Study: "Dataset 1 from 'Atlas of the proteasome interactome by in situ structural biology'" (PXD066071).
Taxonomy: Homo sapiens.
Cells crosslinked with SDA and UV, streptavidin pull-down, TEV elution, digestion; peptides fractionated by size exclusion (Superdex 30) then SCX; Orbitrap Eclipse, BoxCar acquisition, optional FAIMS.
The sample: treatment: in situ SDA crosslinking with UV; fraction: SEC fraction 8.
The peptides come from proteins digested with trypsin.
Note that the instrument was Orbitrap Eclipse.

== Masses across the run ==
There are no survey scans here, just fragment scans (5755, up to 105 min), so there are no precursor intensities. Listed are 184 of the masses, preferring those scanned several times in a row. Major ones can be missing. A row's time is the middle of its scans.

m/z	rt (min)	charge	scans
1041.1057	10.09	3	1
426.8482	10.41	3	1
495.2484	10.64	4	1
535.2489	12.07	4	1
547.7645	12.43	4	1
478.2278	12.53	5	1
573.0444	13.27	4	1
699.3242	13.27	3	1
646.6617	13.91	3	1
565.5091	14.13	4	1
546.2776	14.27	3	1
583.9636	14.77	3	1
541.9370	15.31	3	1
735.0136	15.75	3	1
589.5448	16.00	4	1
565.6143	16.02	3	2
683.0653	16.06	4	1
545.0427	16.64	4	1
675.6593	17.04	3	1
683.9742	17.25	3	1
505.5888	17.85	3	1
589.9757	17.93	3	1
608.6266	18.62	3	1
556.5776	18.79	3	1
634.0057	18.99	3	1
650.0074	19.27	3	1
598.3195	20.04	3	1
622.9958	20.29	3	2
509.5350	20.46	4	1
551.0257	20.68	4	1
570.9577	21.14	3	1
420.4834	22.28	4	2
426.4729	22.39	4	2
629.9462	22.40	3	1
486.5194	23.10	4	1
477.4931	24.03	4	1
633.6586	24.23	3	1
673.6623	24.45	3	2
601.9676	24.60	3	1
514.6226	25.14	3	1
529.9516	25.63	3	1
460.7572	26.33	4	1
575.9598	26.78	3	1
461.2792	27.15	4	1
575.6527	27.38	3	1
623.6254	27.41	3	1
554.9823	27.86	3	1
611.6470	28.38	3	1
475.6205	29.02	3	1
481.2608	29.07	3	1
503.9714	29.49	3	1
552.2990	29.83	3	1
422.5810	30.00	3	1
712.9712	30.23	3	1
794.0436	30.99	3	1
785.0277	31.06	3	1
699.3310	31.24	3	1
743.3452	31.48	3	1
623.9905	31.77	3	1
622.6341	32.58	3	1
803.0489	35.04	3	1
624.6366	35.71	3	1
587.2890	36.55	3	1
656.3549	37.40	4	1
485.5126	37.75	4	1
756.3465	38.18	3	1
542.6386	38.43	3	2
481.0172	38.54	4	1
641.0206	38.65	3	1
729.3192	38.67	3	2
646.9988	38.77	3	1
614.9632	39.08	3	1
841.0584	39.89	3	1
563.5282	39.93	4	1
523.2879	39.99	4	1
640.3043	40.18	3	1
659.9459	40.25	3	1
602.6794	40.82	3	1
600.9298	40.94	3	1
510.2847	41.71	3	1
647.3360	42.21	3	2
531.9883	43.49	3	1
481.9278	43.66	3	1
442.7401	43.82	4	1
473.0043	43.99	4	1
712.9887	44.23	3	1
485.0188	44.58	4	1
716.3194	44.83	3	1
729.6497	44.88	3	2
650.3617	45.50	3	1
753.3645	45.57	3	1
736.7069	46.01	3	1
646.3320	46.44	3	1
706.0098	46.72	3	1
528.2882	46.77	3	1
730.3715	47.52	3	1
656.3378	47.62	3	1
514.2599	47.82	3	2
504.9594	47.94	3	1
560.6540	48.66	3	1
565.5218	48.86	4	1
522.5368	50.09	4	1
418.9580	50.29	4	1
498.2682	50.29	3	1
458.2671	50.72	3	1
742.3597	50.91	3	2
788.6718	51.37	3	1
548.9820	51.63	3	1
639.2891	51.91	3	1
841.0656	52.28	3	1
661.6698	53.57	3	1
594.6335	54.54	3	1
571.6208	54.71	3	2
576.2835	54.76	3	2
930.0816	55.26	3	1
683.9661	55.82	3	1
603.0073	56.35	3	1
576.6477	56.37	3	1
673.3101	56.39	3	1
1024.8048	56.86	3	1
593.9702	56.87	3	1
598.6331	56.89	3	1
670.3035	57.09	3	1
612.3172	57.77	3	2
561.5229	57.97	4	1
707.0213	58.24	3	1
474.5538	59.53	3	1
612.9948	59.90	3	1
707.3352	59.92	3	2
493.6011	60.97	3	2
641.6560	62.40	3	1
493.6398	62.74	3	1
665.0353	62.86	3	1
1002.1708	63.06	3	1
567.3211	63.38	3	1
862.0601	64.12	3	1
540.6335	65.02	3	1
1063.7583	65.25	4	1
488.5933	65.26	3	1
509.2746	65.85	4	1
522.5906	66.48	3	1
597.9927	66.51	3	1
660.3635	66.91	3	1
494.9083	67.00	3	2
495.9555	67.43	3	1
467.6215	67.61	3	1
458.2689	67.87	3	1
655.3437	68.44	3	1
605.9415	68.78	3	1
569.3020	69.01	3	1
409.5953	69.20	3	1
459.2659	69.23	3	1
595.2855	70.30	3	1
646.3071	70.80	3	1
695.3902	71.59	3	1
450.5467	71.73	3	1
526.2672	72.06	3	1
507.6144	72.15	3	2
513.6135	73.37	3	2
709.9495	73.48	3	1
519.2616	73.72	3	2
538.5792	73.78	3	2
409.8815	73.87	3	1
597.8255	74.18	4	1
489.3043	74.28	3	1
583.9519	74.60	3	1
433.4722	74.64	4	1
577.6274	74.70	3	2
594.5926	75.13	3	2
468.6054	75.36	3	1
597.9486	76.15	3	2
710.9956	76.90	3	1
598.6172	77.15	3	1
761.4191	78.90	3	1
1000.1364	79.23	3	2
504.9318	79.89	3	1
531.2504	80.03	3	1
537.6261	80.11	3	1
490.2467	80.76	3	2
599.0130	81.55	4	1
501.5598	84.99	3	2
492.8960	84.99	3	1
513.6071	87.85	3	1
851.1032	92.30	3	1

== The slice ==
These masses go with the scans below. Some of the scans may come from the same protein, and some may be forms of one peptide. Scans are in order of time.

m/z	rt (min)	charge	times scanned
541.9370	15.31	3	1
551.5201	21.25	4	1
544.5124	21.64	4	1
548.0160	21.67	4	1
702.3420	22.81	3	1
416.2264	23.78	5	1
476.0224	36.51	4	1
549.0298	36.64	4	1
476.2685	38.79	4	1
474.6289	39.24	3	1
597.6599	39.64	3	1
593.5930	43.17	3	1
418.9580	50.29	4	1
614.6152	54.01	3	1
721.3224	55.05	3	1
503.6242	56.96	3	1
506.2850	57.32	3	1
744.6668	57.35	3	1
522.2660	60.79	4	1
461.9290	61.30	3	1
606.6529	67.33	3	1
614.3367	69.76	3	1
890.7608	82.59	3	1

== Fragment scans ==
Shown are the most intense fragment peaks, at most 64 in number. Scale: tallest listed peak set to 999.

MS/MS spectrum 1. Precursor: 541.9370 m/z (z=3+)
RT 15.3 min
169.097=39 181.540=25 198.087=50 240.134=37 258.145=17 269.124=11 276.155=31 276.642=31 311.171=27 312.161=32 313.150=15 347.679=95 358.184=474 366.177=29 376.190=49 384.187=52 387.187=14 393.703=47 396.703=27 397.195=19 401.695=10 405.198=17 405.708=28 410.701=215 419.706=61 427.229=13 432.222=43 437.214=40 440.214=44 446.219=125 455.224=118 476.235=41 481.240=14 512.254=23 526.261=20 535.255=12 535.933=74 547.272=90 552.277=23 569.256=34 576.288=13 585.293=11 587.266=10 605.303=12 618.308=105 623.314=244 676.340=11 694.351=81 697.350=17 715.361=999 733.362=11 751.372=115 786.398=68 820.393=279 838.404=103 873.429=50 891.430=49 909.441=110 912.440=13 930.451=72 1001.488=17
Top candidate: APGSAAPAAGSAPAAAEEK, confident
Protein: Large ribosomal subunit protein P2 (RPLP2, P05387)
Peak annotations:
715.361: y7
358.184: y7++
820.393: b11-H2O
623.314: b8
455.224: b6
751.372: b10
909.441: b12
618.308: y6
838.404: b11
547.272: y5
694.351: b9
535.933: precursor-H2O+++
930.451: y10
786.398: y8
384.187: b5
873.429: y9
891.430: b12-H2O
393.703: y8++
440.214: int(PAAAE)
476.235: y4
437.214: y9++
169.097: b2
240.134: int(AAP)
569.256: int(PAAAEE)
276.155: y2
366.177: b5-H2O
311.171: int(AAPA)
552.277: b7
697.350: y7-H2O
405.198: y3
258.145: y2-H2O
1001.488: y11
313.150: b4
387.187: y3-H2O
481.240: int(PGSAAP)
427.229: a6
576.288: y13-H2O++
912.440: y10-H2O
605.303: b8-H2O
733.362: b10-H2O
676.340: b9-H2O
585.293: y13++

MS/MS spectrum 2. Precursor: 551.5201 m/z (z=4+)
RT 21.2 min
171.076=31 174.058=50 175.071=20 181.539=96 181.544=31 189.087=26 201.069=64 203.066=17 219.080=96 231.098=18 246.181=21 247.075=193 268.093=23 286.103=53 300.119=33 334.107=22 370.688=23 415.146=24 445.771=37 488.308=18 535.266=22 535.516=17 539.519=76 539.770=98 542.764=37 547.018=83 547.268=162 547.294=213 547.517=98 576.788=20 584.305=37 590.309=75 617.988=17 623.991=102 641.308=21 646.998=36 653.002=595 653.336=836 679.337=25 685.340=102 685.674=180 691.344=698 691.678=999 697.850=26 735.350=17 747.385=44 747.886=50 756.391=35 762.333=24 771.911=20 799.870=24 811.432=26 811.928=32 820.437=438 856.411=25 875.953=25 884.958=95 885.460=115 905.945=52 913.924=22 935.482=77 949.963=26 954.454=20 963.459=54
Top candidate: MDSTEPAYSEK(me3)RYDEIVK, unlikely
Protein: Elongation factor 1-alpha 2 (EEF1A2, Q05639), if the peptide is right
Peak annotations:
691.678: y17+++ isotope
653.336: y16+++ isotope
691.344: y17+++
653.002: y16+++
820.437: y13++
547.294: y13+++
247.075: b2
547.268: precursor-NH3++++
885.460: y14++ isotope
623.991: y15+++
547.517: precursor-NH3++++ isotope
219.080: a2
884.958: y14++
547.018: precursor-H2O++++
935.482: y15++
590.309: y14+++
811.928: y13-NH3++
171.076: int(ST-H2O)
189.087: int(ST)
811.432: y13-H2O++
875.953: y14-H2O++
334.107: b3
246.181: y2
175.071: int(DS-CO)
771.911: y12++
488.308: y4
231.098: int(TE)
203.066: int(DS)

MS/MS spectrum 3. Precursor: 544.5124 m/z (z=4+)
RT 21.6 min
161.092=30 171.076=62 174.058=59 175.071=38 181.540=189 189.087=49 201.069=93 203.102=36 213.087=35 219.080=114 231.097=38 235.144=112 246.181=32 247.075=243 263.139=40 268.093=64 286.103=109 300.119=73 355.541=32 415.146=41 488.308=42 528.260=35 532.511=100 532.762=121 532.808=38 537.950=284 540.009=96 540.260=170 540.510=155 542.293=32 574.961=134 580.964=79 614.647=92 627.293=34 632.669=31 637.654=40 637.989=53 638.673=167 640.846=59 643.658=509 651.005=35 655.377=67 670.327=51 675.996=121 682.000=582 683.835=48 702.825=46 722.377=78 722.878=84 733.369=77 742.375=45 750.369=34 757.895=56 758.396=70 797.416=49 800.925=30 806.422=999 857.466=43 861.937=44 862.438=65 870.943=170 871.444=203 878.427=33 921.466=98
Top candidate: MDSTEPAYSEK(me)RYDEIVK, possible; alternatively MDSTEPAYSEKR(me)YDEIVK, possible
The fragments leave the site open.
Protein: Elongation factor 1-alpha 2 (EEF1A2, Q05639)
Peak annotations, assuming the first:
806.422: y13++
682.000: y17+++
643.658: y16+++
537.950: y13+++
247.075: b2
871.444: y14++ isotope
870.943: y14++
540.260: precursor-NH3++++
540.510: precursor-NH3++++ isotope
219.080: a2
921.466: y15++
540.009: precursor-H2O++++
614.647: y15+++
722.878: y11++ isotope
580.964: y14+++
722.377: y11++
758.396: y12++ isotope
862.438: y14-H2O++ isotope
171.076: int(ST-H2O)
640.846: y10++
757.895: y12++
189.087: int(ST)
797.416: y13-H2O++
861.937: y14-H2O++
488.308: y4
532.808: y8++
231.097: int(TE)
203.102: int(TE-CO)
213.087: int(TE-H2O)
246.181: y2
355.541: y8+++
161.092: int(ST-CO)

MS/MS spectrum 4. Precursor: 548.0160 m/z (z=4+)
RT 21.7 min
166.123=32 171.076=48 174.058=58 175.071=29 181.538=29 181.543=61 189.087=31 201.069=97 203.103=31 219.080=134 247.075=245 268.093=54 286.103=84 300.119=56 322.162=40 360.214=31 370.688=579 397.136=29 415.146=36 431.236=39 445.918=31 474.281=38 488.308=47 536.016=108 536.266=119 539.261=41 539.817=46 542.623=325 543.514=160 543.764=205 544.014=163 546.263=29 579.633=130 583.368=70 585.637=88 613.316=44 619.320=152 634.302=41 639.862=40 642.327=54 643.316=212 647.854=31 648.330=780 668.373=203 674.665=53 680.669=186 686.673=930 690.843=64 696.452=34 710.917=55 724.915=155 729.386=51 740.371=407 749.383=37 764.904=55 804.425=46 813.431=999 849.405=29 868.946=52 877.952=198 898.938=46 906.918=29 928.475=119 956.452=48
Top candidate: MDSTEPAYSEK(me2)RYDEIVK, possible; alternatively MDSTEPAYSEKR(me2)YDEIVK, unlikely
The fragments leave the site open.
Protein: Elongation factor 1-alpha 2 (EEF1A2, Q05639)
Peak annotations, assuming the first:
813.431: y13++
686.673: y17+++
648.330: y16+++
542.623: y13+++
247.075: b2
543.764: precursor-NH3++++
877.952: y14++
544.014: precursor-NH3++++ isotope
543.514: precursor-H2O++++
619.320: y15+++
219.080: a2
928.475: y15++
585.637: y14+++
764.904: y12++
868.946: y14-H2O++
729.386: y11++
171.076: int(ST-H2O)
488.308: y4
804.425: y13-H2O++
539.817: y8++
189.087: int(ST)
360.214: y8+++
647.854: y10++

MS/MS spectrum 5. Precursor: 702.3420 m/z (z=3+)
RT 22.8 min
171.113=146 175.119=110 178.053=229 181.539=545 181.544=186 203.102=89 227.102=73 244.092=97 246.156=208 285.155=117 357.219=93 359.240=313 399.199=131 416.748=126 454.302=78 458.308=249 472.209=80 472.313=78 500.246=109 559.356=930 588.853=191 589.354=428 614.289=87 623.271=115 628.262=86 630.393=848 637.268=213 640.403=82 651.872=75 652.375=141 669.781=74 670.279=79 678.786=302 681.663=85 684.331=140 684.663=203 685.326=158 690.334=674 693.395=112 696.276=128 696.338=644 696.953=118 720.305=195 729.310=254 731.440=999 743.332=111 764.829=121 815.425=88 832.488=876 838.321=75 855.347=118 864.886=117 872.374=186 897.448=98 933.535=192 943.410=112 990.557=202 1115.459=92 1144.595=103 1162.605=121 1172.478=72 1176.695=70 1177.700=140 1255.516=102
Top candidate: VANNTNEEAGDGTTTATVLAR, confident
Protein: 60 kDa heat shock protein, mitochondrial (HSPD1, P10809)
Peak annotations:
731.440: y7
559.356: y5
832.488: y8
630.393: y6
696.338: precursor-H2O+++
359.240: y3
458.308: y4
246.156: y2
990.557: y10
933.535: y9
872.374: b8
171.113: b2
399.199: b4
416.748: y8++
1162.605: y12
855.347: b8-NH3
285.155: b3
943.410: b9
743.332: b7
175.119: y1
500.246: b5
1144.595: y12-H2O
1255.516: b13-H2O
244.092: int(NE)
357.219: y7-H2O++
1115.459: b11
203.102: int(TT)
614.289: b6
1172.478: b12

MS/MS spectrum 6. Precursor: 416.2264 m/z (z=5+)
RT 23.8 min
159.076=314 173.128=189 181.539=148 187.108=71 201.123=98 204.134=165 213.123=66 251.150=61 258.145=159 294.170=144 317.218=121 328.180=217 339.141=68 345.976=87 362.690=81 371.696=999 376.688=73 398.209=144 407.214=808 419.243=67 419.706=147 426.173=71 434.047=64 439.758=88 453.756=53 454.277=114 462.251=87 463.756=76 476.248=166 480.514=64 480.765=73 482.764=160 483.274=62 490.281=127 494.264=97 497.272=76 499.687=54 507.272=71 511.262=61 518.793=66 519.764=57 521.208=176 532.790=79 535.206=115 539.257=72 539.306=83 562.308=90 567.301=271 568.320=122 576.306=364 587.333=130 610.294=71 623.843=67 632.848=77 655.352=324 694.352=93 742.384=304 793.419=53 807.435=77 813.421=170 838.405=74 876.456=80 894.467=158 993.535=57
Top candidate: SAVADKHELLSLASSNHLGK, confident
Protein: Eukaryotic translation initiation factor 3 subunit H (EIF3H, O15372)
Peak annotations:
371.696: y7++
407.214: y8++
576.306: b11++
655.352: y6
159.076: b2
742.384: y7
567.301: b11-H2O++
328.180: y6++
173.128: int(LS-CO)
813.421: y8
476.248: b9++
204.134: y2
258.145: b3
419.706: b8++
398.209: y8-H2O++
568.320: y5
317.218: y3
454.277: y4
201.123: int(LS)
362.690: y7-H2O++
532.790: b10++
632.848: b12++
463.756: y9++
838.405: b8
507.272: y10++
426.173: int(SSNH)
187.108: y2-NH3
339.141: int(SNH)
623.843: b12-H2O++
251.150: int(HL)

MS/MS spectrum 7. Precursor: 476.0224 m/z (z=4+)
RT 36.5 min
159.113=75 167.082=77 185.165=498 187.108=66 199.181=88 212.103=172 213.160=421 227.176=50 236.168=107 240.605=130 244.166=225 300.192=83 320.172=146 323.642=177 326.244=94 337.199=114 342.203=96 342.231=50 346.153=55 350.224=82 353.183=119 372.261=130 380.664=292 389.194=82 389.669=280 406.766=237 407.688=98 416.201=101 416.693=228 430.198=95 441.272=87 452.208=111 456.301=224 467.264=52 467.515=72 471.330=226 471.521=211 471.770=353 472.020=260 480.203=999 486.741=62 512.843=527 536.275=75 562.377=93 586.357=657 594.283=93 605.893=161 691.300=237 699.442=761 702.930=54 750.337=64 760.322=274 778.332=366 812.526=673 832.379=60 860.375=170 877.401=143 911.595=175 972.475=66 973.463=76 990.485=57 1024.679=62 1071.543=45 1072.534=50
Top candidate: RYC(cam)PNSVLVIIDVKPK, confident
Protein: 26S proteasome non-ATPase regulatory subunit 7 (PSMD7, P51665)
Peak annotations:
480.203: b3
699.442: y6
812.526: y7
586.357: y5
512.843: y9++
185.165: int(VL-CO)
213.160: int(VL)
778.332: b6
471.770: precursor-NH3++++
380.664: b6-H2O++
389.669: b6++
760.322: b6-H2O
472.020: precursor-NH3++++ isotope
406.766: y7++
691.300: b5
471.330: y4
244.166: y2
456.301: y8++
471.521: precursor-H2O++++
911.595: y8
212.103: int(PN)
860.375: b7-NH3
605.893: y11++
320.172: b2
877.401: b7
240.605: b3++
372.261: y3
452.208: a3
236.168: y4++
342.203: int(IID)
430.198: b7-H2O++
326.244: int(LVI)
562.377: y10++
199.181: int(II-CO)
441.272: int(VIID)
300.192: int(SVL)
350.224: y6++
973.463: b8-NH3
536.275: b9-H2O++
159.113: int(SV-CO)
187.108: int(SV)
972.475: b8-H2O
750.337: a6
1024.679: y9
486.741: b8-H2O++
990.485: b8
346.153: b5++
702.930: y13-NH3++
342.231: y9+++
227.176: int(II)
1072.534: b9-NH3
1071.543: b9-H2O

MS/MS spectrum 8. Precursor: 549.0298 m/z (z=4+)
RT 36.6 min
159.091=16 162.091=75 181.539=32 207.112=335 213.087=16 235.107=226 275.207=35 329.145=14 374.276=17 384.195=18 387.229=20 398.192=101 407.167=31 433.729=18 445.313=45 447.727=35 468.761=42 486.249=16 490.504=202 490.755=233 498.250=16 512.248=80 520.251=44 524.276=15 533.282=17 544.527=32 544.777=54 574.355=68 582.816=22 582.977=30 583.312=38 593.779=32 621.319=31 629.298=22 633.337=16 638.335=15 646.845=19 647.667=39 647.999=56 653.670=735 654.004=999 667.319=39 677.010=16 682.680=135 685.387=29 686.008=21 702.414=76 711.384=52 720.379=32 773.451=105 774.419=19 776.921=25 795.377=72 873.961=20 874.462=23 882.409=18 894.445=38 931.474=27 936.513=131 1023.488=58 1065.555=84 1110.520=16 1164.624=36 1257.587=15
Top candidate: FSPDGHLFQVEYAQEAVKK, confident
Protein: Proteasome subunit alpha type-7 (PSMA7, O14818) (or a close relative)
Peak annotations:
654.004: y17+++ isotope
653.670: y17+++
207.112: a2
490.755: y17++++ isotope
235.107: b2
490.504: y17++++
682.680: y18+++
936.513: y8
773.451: y7
1065.555: y9
702.414: y6
574.355: y5
544.777: precursor-NH3++++
445.313: y4
520.251: int(PDGHL)
468.761: y8++
667.319: int(PDGHLF)
583.312: y15+++ isotope
1164.624: y10
275.207: y2
544.527: precursor-H2O++++
720.379: y12++
407.167: int(PDGH)
621.319: y16+++
582.977: y15+++
685.387: y6-NH3
931.474: y16++
776.921: y13++
874.462: y15++ isotope
629.298: b11++
582.816: y10++
387.229: y7++
873.961: y15++
646.845: y11++
533.282: y9++
374.276: y3
213.087: int(PD)
638.335: y11-NH3++
1257.587: b11
524.276: y9-H2O++
329.145: int(AQE)

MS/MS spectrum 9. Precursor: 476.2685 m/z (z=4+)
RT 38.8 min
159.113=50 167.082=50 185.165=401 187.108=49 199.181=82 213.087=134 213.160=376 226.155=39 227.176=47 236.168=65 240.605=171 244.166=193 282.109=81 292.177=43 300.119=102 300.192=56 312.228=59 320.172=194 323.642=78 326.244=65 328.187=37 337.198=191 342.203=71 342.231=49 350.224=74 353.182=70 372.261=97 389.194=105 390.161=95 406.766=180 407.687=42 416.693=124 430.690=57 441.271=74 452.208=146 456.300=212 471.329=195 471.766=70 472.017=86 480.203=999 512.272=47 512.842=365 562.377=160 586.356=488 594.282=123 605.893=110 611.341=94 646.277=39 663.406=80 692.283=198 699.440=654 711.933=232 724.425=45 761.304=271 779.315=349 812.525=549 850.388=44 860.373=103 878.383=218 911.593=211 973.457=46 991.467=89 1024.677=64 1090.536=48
Against scan 7, the neutral mass is about 0.98 Da heavier. Shared peaks include that scan's y7++, y8, y8++, y9, y9++, y9+++, y10++ and y11++. Moved by the same mass, divided by the ion's charge: scan 7's b5 to 692.283, b6 to 779.315, b6++ to 390.161, b7 to 878.383, b8 to 991.467.
Top candidate: RYC(cam)PN(deam)SVLVIIDVKPK, confident
Protein: 26S proteasome non-ATPase regulatory subunit 7 (PSMD7, P51665)
Peak annotations:
480.203: b3
699.440: y6
812.525: y7
586.356: y5
185.165: int(VL-CO)
213.160: int(VL)
512.842: y9++
779.315: b6
761.304: b6-H2O
711.933: y13++
878.383: b7
456.300: y8++
911.593: y8
692.283: b5
471.329: y4
320.172: b2
244.166: y2
406.766: y7++
240.605: b3++
562.377: y10++
452.208: a3
213.087: int(PN(deam))
605.893: y11++
860.373: b7-H2O
300.119: int(PN(deam)S)
372.261: y3
390.161: b6++
611.341: int(PN(deam)SVLV)
991.467: b8
472.017: precursor-NH3++++
199.181: int(II-CO)
282.109: int(PN(deam)S-H2O)
663.406: y12++
441.271: int(VIID)
350.224: y6++
342.203: int(IID)
471.766: precursor-H2O++++
236.168: y4++
326.244: int(LVI)
1024.677: y9
312.228: int(VLV)
430.690: b7-H2O++
300.192: int(SVL)
159.113: int(SV-CO)
187.108: int(SV)
342.231: y9+++
1090.536: b9
227.176: int(II)
512.272: int(PN(deam)SVL)
973.457: b8-H2O
850.388: a7
292.177: a2
226.155: y2-H2O
328.187: int(IDV)

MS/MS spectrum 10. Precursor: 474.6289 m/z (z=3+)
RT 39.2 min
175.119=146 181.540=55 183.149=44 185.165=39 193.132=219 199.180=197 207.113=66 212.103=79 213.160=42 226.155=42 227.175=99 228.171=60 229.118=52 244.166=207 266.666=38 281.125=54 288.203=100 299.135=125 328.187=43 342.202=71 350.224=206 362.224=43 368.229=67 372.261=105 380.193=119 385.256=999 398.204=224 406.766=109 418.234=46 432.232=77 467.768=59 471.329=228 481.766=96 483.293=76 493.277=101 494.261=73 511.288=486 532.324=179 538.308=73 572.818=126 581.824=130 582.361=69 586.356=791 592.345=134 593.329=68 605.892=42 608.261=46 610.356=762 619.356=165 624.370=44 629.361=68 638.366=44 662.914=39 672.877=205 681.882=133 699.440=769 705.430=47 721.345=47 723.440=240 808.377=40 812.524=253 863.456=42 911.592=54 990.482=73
Against scan 7, this peptide measures about 479.20 Da lighter. Recurring here: scan 7's y4, y5, y6, y6++, y7, y7++, y8 and y11++. Shifted by that mass: that scan's b5 to 212.103 (b2 here), b6 to 299.135 (b3 here), b7 to 398.204 (b4 here), b8 to 511.288 (b5 here).
Top candidate: PNSVLVIIDVKPK, confident
Protein: 26S proteasome non-ATPase regulatory subunit 7 (PSMD7, P51665)
Peak annotations:
586.356: y5
699.440: y6
610.356: b6
511.288: b5
812.524: y7
723.440: b7
471.329: y4
398.204: b4
244.166: y2
350.224: y6++
199.180: int(II-CO)
592.345: b6-H2O
299.135: b3
380.193: b4-H2O
406.766: y7++
372.261: y3
493.277: b5-H2O
227.175: int(II)
212.103: b2
483.293: a5
494.261: b5-NH3
342.202: int(IID)
582.361: a6
593.329: b6-NH3
228.171: int(VK)
911.592: y8
281.125: b3-H2O
229.118: int(ID)
705.430: b7-H2O
328.187: int(IDV)
605.892: y11++
213.160: int(VL)
226.155: y2-H2O
662.914: y12++
185.165: int(VL-CO)

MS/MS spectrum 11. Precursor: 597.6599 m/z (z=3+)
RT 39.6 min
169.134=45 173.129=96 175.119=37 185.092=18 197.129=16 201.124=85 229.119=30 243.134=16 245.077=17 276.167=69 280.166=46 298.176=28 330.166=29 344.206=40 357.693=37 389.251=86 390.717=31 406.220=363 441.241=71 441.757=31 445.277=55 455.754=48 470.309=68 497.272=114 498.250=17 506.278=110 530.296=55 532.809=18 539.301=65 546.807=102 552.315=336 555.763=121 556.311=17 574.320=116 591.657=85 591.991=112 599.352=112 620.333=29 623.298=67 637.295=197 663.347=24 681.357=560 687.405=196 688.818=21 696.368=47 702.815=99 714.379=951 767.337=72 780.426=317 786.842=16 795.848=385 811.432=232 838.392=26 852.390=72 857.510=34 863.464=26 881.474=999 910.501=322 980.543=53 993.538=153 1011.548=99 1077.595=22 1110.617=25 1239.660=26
Top candidate: RLTVEDPVTVEYITR, confident
Protein: Proteasome subunit alpha type-7 (PSMA7, O14818)
Peak annotations:
881.474: y7
714.379: b6
681.357: y5
406.220: b7++
552.315: y4
910.501: b8
780.426: y6
811.432: b7
993.538: b9-H2O
497.272: b9-H2O++
591.991: precursor-H2O+++ isotope
599.352: b5
506.278: b9++
546.807: b10-H2O++
1011.548: b9
173.129: int(TV-CO)
389.251: y3
201.124: int(TV)
591.657: precursor-H2O+++
441.241: y7++
276.167: y2
470.309: b4
539.301: y9++
530.296: y9-H2O++
980.543: y8
455.754: b8++
696.368: b6-H2O
280.166: int(PVT-H2O)
169.134: int(PV-CO)
175.119: y1
357.693: b6++
390.717: y6++
229.119: int(VE)
330.166: int(TVE)
620.333: b11++
298.176: int(PVT)
1239.660: b11
863.464: y7-H2O
1110.617: b10
663.347: y5-H2O
1077.595: y9
245.077: int(ED)
197.129: int(PV)

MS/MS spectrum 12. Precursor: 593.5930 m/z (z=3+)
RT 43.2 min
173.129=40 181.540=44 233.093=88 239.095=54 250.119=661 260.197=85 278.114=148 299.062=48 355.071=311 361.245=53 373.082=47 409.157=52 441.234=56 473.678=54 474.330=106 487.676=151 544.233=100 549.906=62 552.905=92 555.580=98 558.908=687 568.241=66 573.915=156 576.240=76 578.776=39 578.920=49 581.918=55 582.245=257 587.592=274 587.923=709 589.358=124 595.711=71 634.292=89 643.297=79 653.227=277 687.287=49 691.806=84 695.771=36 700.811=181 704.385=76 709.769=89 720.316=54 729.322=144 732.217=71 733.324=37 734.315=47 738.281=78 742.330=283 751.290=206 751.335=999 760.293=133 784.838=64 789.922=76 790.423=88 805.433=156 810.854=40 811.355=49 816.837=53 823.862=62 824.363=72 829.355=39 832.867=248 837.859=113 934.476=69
Top candidate: NYTDEAIETDDLTIK, carrying a calcium ion in place of two protons (+37.947 Da) at an undetermined site, probable
Protein: Proteasome subunit alpha type-7 (PSMA7, O14818)
Peak annotations:
751.335: y13++
587.923: precursor-NH3+++
250.119: a2
742.330: y13-H2O++
587.592: precursor-H2O+++
832.867: y14++
700.811: y12++
805.433: y7
278.114: b2
589.358: y5
474.330: y4
555.580: y14+++
634.292: y11-H2O++
260.197: y2
691.806: y12-H2O++
643.297: y11++
704.385: y6
824.363: y14-H2O++ isotope
732.217: b6
934.476: y8
823.862: y14-H2O++
361.245: y3

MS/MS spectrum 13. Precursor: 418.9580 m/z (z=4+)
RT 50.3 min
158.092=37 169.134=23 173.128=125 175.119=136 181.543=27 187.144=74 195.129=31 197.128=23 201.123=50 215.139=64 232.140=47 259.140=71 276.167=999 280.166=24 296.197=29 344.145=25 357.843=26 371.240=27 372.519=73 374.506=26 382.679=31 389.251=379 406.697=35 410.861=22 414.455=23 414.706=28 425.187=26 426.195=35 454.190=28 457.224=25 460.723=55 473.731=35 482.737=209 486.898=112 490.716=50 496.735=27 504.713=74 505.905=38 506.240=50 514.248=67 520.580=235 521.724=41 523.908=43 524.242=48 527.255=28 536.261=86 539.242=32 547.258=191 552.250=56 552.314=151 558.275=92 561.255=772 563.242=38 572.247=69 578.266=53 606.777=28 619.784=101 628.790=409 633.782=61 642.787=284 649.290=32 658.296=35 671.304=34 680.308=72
Against scan 11, this peptide measures about 118.15 Da lighter. The peaks in common include that scan's y1, y2, y3 and y4.
Top candidate: LTVEDPVTVEYITR and a calcium ion in place of two protons (+37.947 Da), position not fixed by the fragments, probable
Protein: Proteasome subunit alpha type-7 (PSMA7, O14818) (or a close relative)
Peak annotations:
276.167: y2
389.251: y3
552.314: y4
175.119: y1
558.275: b5
187.144: a2
680.308: y11++
259.140: y2-NH3
215.139: b2
158.092: y1-NH3
671.304: y11-H2O++
195.129: y3++
296.197: b3-H2O
606.777: y10-H2O++
414.706: precursor-H2O++++ isotope
371.240: y3-H2O
344.145: int(VED)
414.455: precursor-H2O++++
197.128: b2-H2O

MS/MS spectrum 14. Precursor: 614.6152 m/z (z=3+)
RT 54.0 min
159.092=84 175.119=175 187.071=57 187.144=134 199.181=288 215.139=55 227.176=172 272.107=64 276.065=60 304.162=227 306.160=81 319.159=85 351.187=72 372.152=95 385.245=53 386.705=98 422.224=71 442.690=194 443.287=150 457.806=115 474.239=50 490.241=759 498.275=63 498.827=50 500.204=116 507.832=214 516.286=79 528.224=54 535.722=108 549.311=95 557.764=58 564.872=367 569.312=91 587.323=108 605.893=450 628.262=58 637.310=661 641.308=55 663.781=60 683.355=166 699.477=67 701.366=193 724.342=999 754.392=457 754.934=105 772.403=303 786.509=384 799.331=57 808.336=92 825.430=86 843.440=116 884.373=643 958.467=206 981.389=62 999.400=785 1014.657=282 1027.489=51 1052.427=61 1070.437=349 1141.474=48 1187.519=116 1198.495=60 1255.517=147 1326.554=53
Top candidate: LLGTMAGGAADC(cam)SFWER, confident
Protein: Proteasome subunit beta type-5 (PSMB5, P28074)
Peak annotations:
724.342: y5
999.400: y7
490.241: y3
637.310: y4
884.373: y6
754.392: b9-H2O
1070.437: y8
772.403: b9
199.181: a2
304.162: y2
958.467: b11
442.690: y6++
701.366: b8
175.119: y1
227.176: b2
683.355: b8-H2O
1255.517: y11
500.204: y7++
1187.519: b13-H2O
843.440: b10
587.323: b6
535.722: y8++
808.336: y15++
569.312: b6-H2O
825.430: b10-H2O
319.159: y4++
159.092: imm(W)
516.286: b5
498.275: b5-H2O
981.389: y7-H2O
1052.427: y8-H2O
663.781: y12++
1198.495: y10
276.065: int(DC(cam))
628.262: y11++
187.071: int(AD)
799.331: y15-H2O++
1326.554: y12
385.245: b4
1141.474: y9

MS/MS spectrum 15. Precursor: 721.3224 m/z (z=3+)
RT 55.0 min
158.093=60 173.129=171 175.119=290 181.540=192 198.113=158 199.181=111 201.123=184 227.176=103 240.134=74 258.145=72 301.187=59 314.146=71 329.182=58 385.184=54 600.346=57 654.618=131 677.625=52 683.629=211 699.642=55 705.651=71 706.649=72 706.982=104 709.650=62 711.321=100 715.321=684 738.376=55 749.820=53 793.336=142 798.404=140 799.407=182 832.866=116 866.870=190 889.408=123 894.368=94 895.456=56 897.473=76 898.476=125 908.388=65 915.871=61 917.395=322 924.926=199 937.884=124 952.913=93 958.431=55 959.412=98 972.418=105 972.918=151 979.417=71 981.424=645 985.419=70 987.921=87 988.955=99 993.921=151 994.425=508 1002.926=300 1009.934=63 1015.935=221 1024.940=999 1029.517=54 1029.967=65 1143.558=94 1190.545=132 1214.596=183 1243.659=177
Top candidate: ISGATFSVGSGSVYAYGVMDR plus a calcium ion in place of two protons (+37.947 Da), site not determined, possible
Protein: Proteasome subunit beta type-5 (PSMB5, P28074), if the peptide is right
Peak annotations:
1024.940: y20++
715.321: precursor-H2O+++
981.424: y19++
917.395: y17++
175.119: y1
1015.935: y20-H2O++
683.629: y20+++
866.870: y16++
201.123: b2
173.129: a2
972.918: y19-NH3++
793.336: y15++
654.618: y19+++
972.418: y19-H2O++
952.913: y18++
240.134: b3-H2O
258.145: b3
908.388: y17-H2O++
158.093: y1-NH3
301.187: a4
329.182: b4
749.820: y14++

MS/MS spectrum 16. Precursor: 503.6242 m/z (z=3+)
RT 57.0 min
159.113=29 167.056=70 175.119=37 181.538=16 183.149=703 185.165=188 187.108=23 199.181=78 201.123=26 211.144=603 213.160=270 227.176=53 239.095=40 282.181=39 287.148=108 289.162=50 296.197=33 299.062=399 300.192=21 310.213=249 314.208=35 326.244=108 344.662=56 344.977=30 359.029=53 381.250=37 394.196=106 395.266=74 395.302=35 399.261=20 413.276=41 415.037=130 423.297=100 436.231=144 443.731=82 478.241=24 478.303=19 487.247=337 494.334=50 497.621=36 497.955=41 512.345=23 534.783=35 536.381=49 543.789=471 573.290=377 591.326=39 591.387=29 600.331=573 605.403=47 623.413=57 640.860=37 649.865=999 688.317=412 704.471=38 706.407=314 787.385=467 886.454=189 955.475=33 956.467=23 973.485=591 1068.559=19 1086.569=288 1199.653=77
Top candidate: PLVLLSVVDHFNR, confident
Protein: 26S proteasome non-ATPase regulatory subunit 7 (PSMD7, P51665)
Peak annotations:
649.865: y11++
183.149: a2
211.144: b2
973.485: y8
600.331: y10++
543.789: y9++
787.385: y6
688.317: y5
573.290: y4
487.247: y8++
706.407: y12++
1086.569: y9
213.160: int(LV)
310.213: b3
886.454: y7
185.165: int(LV-CO)
436.231: y3
287.148: y4++
326.244: int(LVL)
394.196: y6++
423.297: b4
443.731: y7++
199.181: int(LL-CO)
1199.653: y10
623.413: b6
344.662: y5++
227.176: int(LL)
289.162: y2
536.381: b5
605.403: b6-H2O
413.276: int(VLLS)
497.955: precursor-H2O+++ isotope
282.181: int(LSV-H2O)
591.326: y10-H2O++
704.471: b7-H2O
175.119: y1
640.860: y11-H2O++
497.621: precursor-H2O+++
314.208: int(LLS)
534.783: y9-H2O++
395.302: a4
296.197: int(LLS-H2O)
955.475: y8-H2O
159.113: int(SV-CO)
201.123: int(LS)
478.241: y8-H2O++
187.108: int(SV)
956.467: y8-NH3
300.192: int(LSV)
399.261: int(LSVV)
1068.559: y9-H2O

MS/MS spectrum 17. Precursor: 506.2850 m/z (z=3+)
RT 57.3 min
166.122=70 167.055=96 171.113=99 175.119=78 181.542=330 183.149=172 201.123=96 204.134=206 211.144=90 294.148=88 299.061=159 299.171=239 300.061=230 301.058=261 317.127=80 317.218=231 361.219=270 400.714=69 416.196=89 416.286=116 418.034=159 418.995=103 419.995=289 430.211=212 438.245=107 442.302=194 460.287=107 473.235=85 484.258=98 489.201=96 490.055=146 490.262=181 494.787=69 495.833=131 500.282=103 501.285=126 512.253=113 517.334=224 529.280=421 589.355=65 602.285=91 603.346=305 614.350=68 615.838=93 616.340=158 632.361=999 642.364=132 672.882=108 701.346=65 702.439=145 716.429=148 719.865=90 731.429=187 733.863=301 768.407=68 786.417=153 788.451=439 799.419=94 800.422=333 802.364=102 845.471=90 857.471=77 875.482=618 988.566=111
Top candidate: LGQMVLSGVDTVLGK, confident
Protein: Perilipin-3 (PLIN3, O60664)
Peak annotations:
632.361: y6
875.482: y9
788.451: y8
529.280: b5
299.171: b3
317.218: y3
517.334: y5
430.211: b4
204.134: y2
731.429: y7
786.417: b8
642.364: b6
501.285: a5
416.286: y4
512.253: b5-NH3
988.566: y10
438.245: y9++
500.282: precursor-H2O+++
171.113: b2
201.123: int(LS)
416.196: int(GQMV)
317.127: int(GQM)
857.471: y9-H2O
494.787: y10++
614.350: y6-H2O
768.407: b8-H2O

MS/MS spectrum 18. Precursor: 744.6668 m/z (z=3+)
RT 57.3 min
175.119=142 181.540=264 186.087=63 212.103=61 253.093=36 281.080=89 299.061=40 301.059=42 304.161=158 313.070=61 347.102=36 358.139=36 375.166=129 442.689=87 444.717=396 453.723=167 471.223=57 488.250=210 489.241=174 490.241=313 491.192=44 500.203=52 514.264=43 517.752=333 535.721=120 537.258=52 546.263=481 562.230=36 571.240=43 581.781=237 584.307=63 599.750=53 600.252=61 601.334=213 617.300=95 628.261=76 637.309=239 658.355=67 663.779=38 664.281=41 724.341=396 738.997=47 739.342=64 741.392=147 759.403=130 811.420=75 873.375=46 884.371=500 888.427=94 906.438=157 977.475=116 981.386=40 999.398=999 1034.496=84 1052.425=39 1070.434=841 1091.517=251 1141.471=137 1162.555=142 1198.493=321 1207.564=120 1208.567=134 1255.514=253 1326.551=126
Against scan 14, the neutral mass is about 390.15 Da heavier. Shared peaks include scan 14's y8, y8++, y9, y10, y11, y11++, y12 and y12++. Shifted by that mass: scan 14's b5 to 906.438 (b8 here), b6 to 977.475 (b9 here), b8 to 1091.517 (b11 here), b9 to 1162.555 (b12 here).
Top candidate: NPYLLGTM(ox)AGGAADC(cam)SFWER, confident
Protein: Proteasome subunit beta type-5 (PSMB5, P28074)
Peak annotations:
999.398: y7
1070.434: y8
884.371: y6
724.341: y5
1198.493: y10
490.241: y3
1255.514: y11
1091.517: b11
637.309: y4
601.334: b5
488.250: b4
304.161: y2
906.438: b8
741.392: b7-H2O
1162.555: b12
175.119: y1
1141.471: y9
759.403: b7
375.166: b3
1326.551: y12
535.721: y8++
977.475: b9
888.427: b8-H2O
442.689: y6++
1034.496: b10
628.261: y11++
658.355: b6
584.307: b5-NH3
186.087: int(AGG)
212.103: b2
600.252: y10++ isotope
471.223: b4-NH3
599.750: y10++
500.203: y7++
738.997: precursor-NH3+++
491.192: y7-H2O++
571.240: y9++
664.281: y12++ isotope
981.386: y7-H2O
1052.425: y8-H2O
663.779: y12++
347.102: int(ADC(cam))
562.230: y9-H2O++
358.139: b3-NH3

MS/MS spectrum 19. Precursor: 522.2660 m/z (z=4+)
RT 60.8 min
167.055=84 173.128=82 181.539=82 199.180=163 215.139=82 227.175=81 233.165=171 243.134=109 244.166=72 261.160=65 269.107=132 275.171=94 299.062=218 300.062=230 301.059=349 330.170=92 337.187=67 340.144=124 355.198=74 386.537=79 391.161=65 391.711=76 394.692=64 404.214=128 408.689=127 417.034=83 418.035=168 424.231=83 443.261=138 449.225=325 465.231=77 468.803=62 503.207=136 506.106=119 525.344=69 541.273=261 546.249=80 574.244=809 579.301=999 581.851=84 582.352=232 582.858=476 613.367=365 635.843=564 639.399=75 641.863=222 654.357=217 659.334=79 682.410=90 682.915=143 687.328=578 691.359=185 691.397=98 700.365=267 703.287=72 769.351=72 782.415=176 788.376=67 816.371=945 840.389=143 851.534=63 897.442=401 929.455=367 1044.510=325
Top candidate: MHAYALELLFDQLHEGAK, confident
Protein: Protein-L-isoaspartate(D-aspartate) O-methyltransferase (PCMT1, P22061)
Peak annotations:
579.301: y10++
816.371: b7
574.244: b5
687.328: b6
635.843: y11++
897.442: y8
929.455: b8
1044.510: y9
449.225: y8++
700.365: y12++
541.273: y5
654.357: y6
691.359: y12-H2O++
782.415: y7
233.165: int(LF-CO)
199.180: int(LL-CO)
503.207: b4
269.107: b2
404.214: y4
408.689: b7++
340.144: b3
243.134: int(LE)
275.171: y3
424.231: y11+++
215.139: int(LE-CO)
227.175: int(LL)
546.249: a5
386.537: y10+++
659.334: a6
465.231: b8++
391.711: y7++
788.376: a7
391.161: int(FDQ)
261.160: int(LF)

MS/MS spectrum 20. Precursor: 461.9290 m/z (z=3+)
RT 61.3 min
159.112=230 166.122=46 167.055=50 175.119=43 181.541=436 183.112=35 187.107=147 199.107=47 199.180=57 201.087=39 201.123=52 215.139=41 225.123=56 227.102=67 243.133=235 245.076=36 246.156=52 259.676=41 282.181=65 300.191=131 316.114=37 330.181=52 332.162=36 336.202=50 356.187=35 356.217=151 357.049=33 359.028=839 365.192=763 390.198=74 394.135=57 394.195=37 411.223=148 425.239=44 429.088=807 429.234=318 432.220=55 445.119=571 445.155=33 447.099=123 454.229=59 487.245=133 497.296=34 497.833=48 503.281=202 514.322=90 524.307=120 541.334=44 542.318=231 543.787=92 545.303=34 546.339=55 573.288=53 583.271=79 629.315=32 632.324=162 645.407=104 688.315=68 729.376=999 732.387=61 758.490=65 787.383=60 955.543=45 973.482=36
Top candidate: SVLELIPELNEK, confident
Protein: Leucine-rich PPR motif-containing protein, mitochondrial (LRPPRC, P42704)
Peak annotations:
729.376: y6
365.192: y6++
429.234: b4
243.133: int(LE)
542.318: b5
159.112: a2
503.281: y4
632.324: y5
356.217: int(LEL)
411.223: b4-H2O
187.107: b2
300.191: b3
524.307: b5-H2O
514.322: a5
583.271: int(PELNE)
390.198: y3
227.102: int(PE)
282.181: b3-H2O
454.229: int(PELN)
225.123: int(LE-H2O)
199.107: int(PE-CO)
955.543: y8
215.139: int(LE-CO)
356.187: y6-H2O++

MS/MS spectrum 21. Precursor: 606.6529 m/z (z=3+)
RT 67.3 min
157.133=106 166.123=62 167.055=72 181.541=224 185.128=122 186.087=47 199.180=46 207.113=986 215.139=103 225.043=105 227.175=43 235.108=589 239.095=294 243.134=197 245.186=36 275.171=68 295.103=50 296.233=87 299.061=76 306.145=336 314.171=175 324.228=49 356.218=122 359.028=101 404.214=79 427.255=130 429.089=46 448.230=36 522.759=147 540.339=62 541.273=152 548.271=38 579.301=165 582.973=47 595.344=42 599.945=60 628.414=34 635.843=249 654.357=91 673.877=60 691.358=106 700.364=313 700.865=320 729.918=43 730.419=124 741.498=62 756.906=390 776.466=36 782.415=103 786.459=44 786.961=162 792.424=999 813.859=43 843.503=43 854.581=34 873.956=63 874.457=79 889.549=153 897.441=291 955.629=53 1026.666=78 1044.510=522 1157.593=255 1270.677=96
Against scan 19, this peptide measures about 268.10 Da lighter. Shared peaks include scan 19's y5, y6, y7, y8, y9, y10++, y11++ and y12++. Moved by the same mass: that scan's b4 to 235.108 (b2 here), b5 to 306.145 (b3 here), b7 to 548.271 (b5 here).
Top candidate: AYALELLFDQLHEGAK, confident
Protein: Protein-L-isoaspartate(D-aspartate) O-methyltransferase (PCMT1, P22061)
Peak annotations:
792.424: y14++
207.113: a2
235.108: b2
1044.510: y9
756.906: y13++
306.145: b3
700.865: y12++ isotope
700.364: y12++
897.441: y8
1157.593: y10
635.843: y11++
243.134: int(LE)
314.171: int(ALE)
579.301: y10++
541.273: y5
522.759: y9++
427.255: int(ALEL)
356.218: int(LEL)
185.128: int(AL)
157.133: int(AL-CO)
691.358: y12-H2O++
215.139: int(LE-CO)
782.415: y7
1270.677: y11
654.357: y6
404.214: y4
874.457: y15++ isotope
275.171: y3
873.956: y15++
582.973: y15+++
199.180: int(LL-CO)
227.175: int(LL)
548.271: b5

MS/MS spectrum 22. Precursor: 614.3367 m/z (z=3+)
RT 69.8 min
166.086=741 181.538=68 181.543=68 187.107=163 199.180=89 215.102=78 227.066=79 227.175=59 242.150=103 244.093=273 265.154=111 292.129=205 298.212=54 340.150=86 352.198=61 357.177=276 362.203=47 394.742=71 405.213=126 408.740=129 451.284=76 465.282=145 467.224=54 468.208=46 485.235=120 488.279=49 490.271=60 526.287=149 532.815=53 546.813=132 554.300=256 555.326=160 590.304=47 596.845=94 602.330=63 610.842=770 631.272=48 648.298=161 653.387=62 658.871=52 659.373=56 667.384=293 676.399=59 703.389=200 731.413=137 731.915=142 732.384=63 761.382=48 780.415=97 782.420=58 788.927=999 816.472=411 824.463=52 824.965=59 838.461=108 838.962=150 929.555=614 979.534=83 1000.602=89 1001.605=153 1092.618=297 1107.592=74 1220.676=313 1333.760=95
Top candidate: LPINHQIIYQLQDVF, confident
Protein: 26S proteasome non-ATPase regulatory subunit 7 (PSMD7, P51665)
Peak annotations:
788.927: b13++
610.842: b10++
166.086: y1
929.555: b8
816.472: b7
1220.676: b10
1092.618: b9
667.384: b11++
357.177: int(LQD)
244.093: int(QD)
292.129: int(YQ)
703.389: b6
187.107: int(DV-CO)
838.962: b14++ isotope
465.282: b8++
731.915: b12++ isotope
731.413: b12++
546.813: b9++
408.740: b7++
405.213: int(IYQ)
485.235: int(QLQD)
265.154: y2
838.461: b14++
242.150: int(QI)
780.415: b13-NH3++
1333.760: b11
199.180: int(II-CO)
215.102: int(DV)
602.330: b10-NH3++
352.198: b6++
227.175: int(II)
659.373: b11-NH3++ isotope
658.871: b11-NH3++
590.304: int(PINHQ)

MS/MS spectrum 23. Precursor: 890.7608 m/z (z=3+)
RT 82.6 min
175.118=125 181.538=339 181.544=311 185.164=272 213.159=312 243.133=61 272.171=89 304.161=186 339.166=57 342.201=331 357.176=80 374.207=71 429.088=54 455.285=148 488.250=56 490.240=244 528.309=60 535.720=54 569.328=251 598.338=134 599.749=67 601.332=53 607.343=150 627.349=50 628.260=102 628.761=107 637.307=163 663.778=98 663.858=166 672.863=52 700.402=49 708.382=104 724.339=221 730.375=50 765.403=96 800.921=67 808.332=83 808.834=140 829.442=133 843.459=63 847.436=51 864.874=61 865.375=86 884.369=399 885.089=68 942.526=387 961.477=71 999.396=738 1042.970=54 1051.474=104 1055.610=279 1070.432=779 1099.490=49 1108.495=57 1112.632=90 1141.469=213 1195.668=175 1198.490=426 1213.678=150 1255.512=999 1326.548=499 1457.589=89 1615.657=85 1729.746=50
Relative to scan 14, the neutral mass is about 828.44 Da heavier. Recurring here: that scan's y8++, y9, y10, y11, y11++, y12, y12++ and y15++. Moved by the same mass: scan 14's b2 to 1055.610 (b9 here), b4 to 1213.678 (b11 here).
Top candidate: VIEINPYLLGTMAGGAADC(cam)SFWER, confident
Protein: Proteasome subunit beta type-5 (PSMB5, P28074)
Peak annotations:
1255.512: y11
1070.432: y8
999.396: y7
1326.548: y12
1198.490: y10
884.369: y6
942.526: b8
342.201: b3
213.159: b2
1055.610: b9
185.164: a2
569.328: b5
490.240: y3
724.339: y5
1141.469: y9
304.161: y2
1195.668: b11-H2O
637.307: y4
1213.678: b11
455.285: b4
808.834: y15++ isotope
829.442: b7
175.118: y1
628.761: y11++ isotope
1051.474: y19++
628.260: y11++
663.778: y12++
1112.632: b10
1457.589: y13
865.375: y16++ isotope
1615.657: y15
808.332: y15++
357.176: int(EIN)
374.207: int(PYL)
885.089: precursor-NH3+++
599.749: y10++
243.133: int(IE)
864.874: y16++
1108.495: y20++
339.166: int(EIN-H2O)
488.250: int(INPY)
535.720: y8++
1099.490: y20-H2O++

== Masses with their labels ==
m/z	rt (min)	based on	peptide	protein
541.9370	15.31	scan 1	APGSAAPAAGSAPAAAEEK	RPLP2
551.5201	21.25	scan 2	MDSTEPAYSEK(me3)RYDEIVK (only a guess)	EEF1A2, if the peptide is right
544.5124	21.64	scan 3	MDSTEPAYSEK(me)RYDEIVK (site uncertain)	EEF1A2
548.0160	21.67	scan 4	MDSTEPAYSEK(me2)RYDEIVK (site uncertain)	EEF1A2
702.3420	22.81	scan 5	VANNTNEEAGDGTTTATVLAR	HSPD1
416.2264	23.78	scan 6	SAVADKHELLSLASSNHLGK	EIF3H
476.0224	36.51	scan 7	RYC(cam)PNSVLVIIDVKPK	PSMD7
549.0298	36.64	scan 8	FSPDGHLFQVEYAQEAVKK	PSMA7 (or a close relative)
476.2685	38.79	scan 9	RYC(cam)PN(deam)SVLVIIDVKPK	PSMD7
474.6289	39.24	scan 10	PNSVLVIIDVKPK	PSMD7
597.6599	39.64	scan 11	RLTVEDPVTVEYITR	PSMA7
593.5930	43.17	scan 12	NYTDEAIETDDLTIK with a calcium ion in place of two protons (+37.947 Da) (unlocalised)	PSMA7
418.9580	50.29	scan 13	LTVEDPVTVEYITR with a calcium ion in place of two protons (+37.947 Da); the site is not settled	PSMA7 (or a close relative)
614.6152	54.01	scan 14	LLGTMAGGAADC(cam)SFWER	PSMB5
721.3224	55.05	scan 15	ISGATFSVGSGSVYAYGVMDR plus a calcium ion in place of two protons (+37.947 Da), site not determined (only a guess)	PSMB5, if the peptide is right
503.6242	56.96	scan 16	PLVLLSVVDHFNR	PSMD7
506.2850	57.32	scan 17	LGQMVLSGVDTVLGK	PLIN3
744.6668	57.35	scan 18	NPYLLGTM(ox)AGGAADC(cam)SFWER	PSMB5
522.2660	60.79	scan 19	MHAYALELLFDQLHEGAK	PCMT1
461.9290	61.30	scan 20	SVLELIPELNEK	LRPPRC
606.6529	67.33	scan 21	AYALELLFDQLHEGAK	PCMT1
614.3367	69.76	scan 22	LPINHQIIYQLQDVF	PSMD7
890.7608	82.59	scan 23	VIEINPYLLGTMAGGAADC(cam)SFWER	PSMB5

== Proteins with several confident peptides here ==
- Scans 7, 9, 10, 16 and 22: 4 peptides of 26S proteasome non-ATPase regulatory subunit 7 (PSMD7, P51665). These scans cover residues 13-25, 114-129 and 220-234 of its 324 residues.
- Scans 8, 11, 12 and 13: 4 peptides of Proteasome subunit alpha type-7 (PSMA7, O14818). These scans cover residues 10-28, 95-109 and 175-189 of its 248 residues. 2 of the peptides could also come from a close relative.
- Scans 14, 18 and 23: 3 peptides of Proteasome subunit beta type-5 (PSMB5, P28074). These scans cover residues 93-116 of its 263 residues. Scan 15 may belong here too.
- Scans 19 and 21: 2 peptides of Protein-L-isoaspartate(D-aspartate) O-methyltransferase (PCMT1, P22061). These scans cover residues 64-81 of its 227 residues.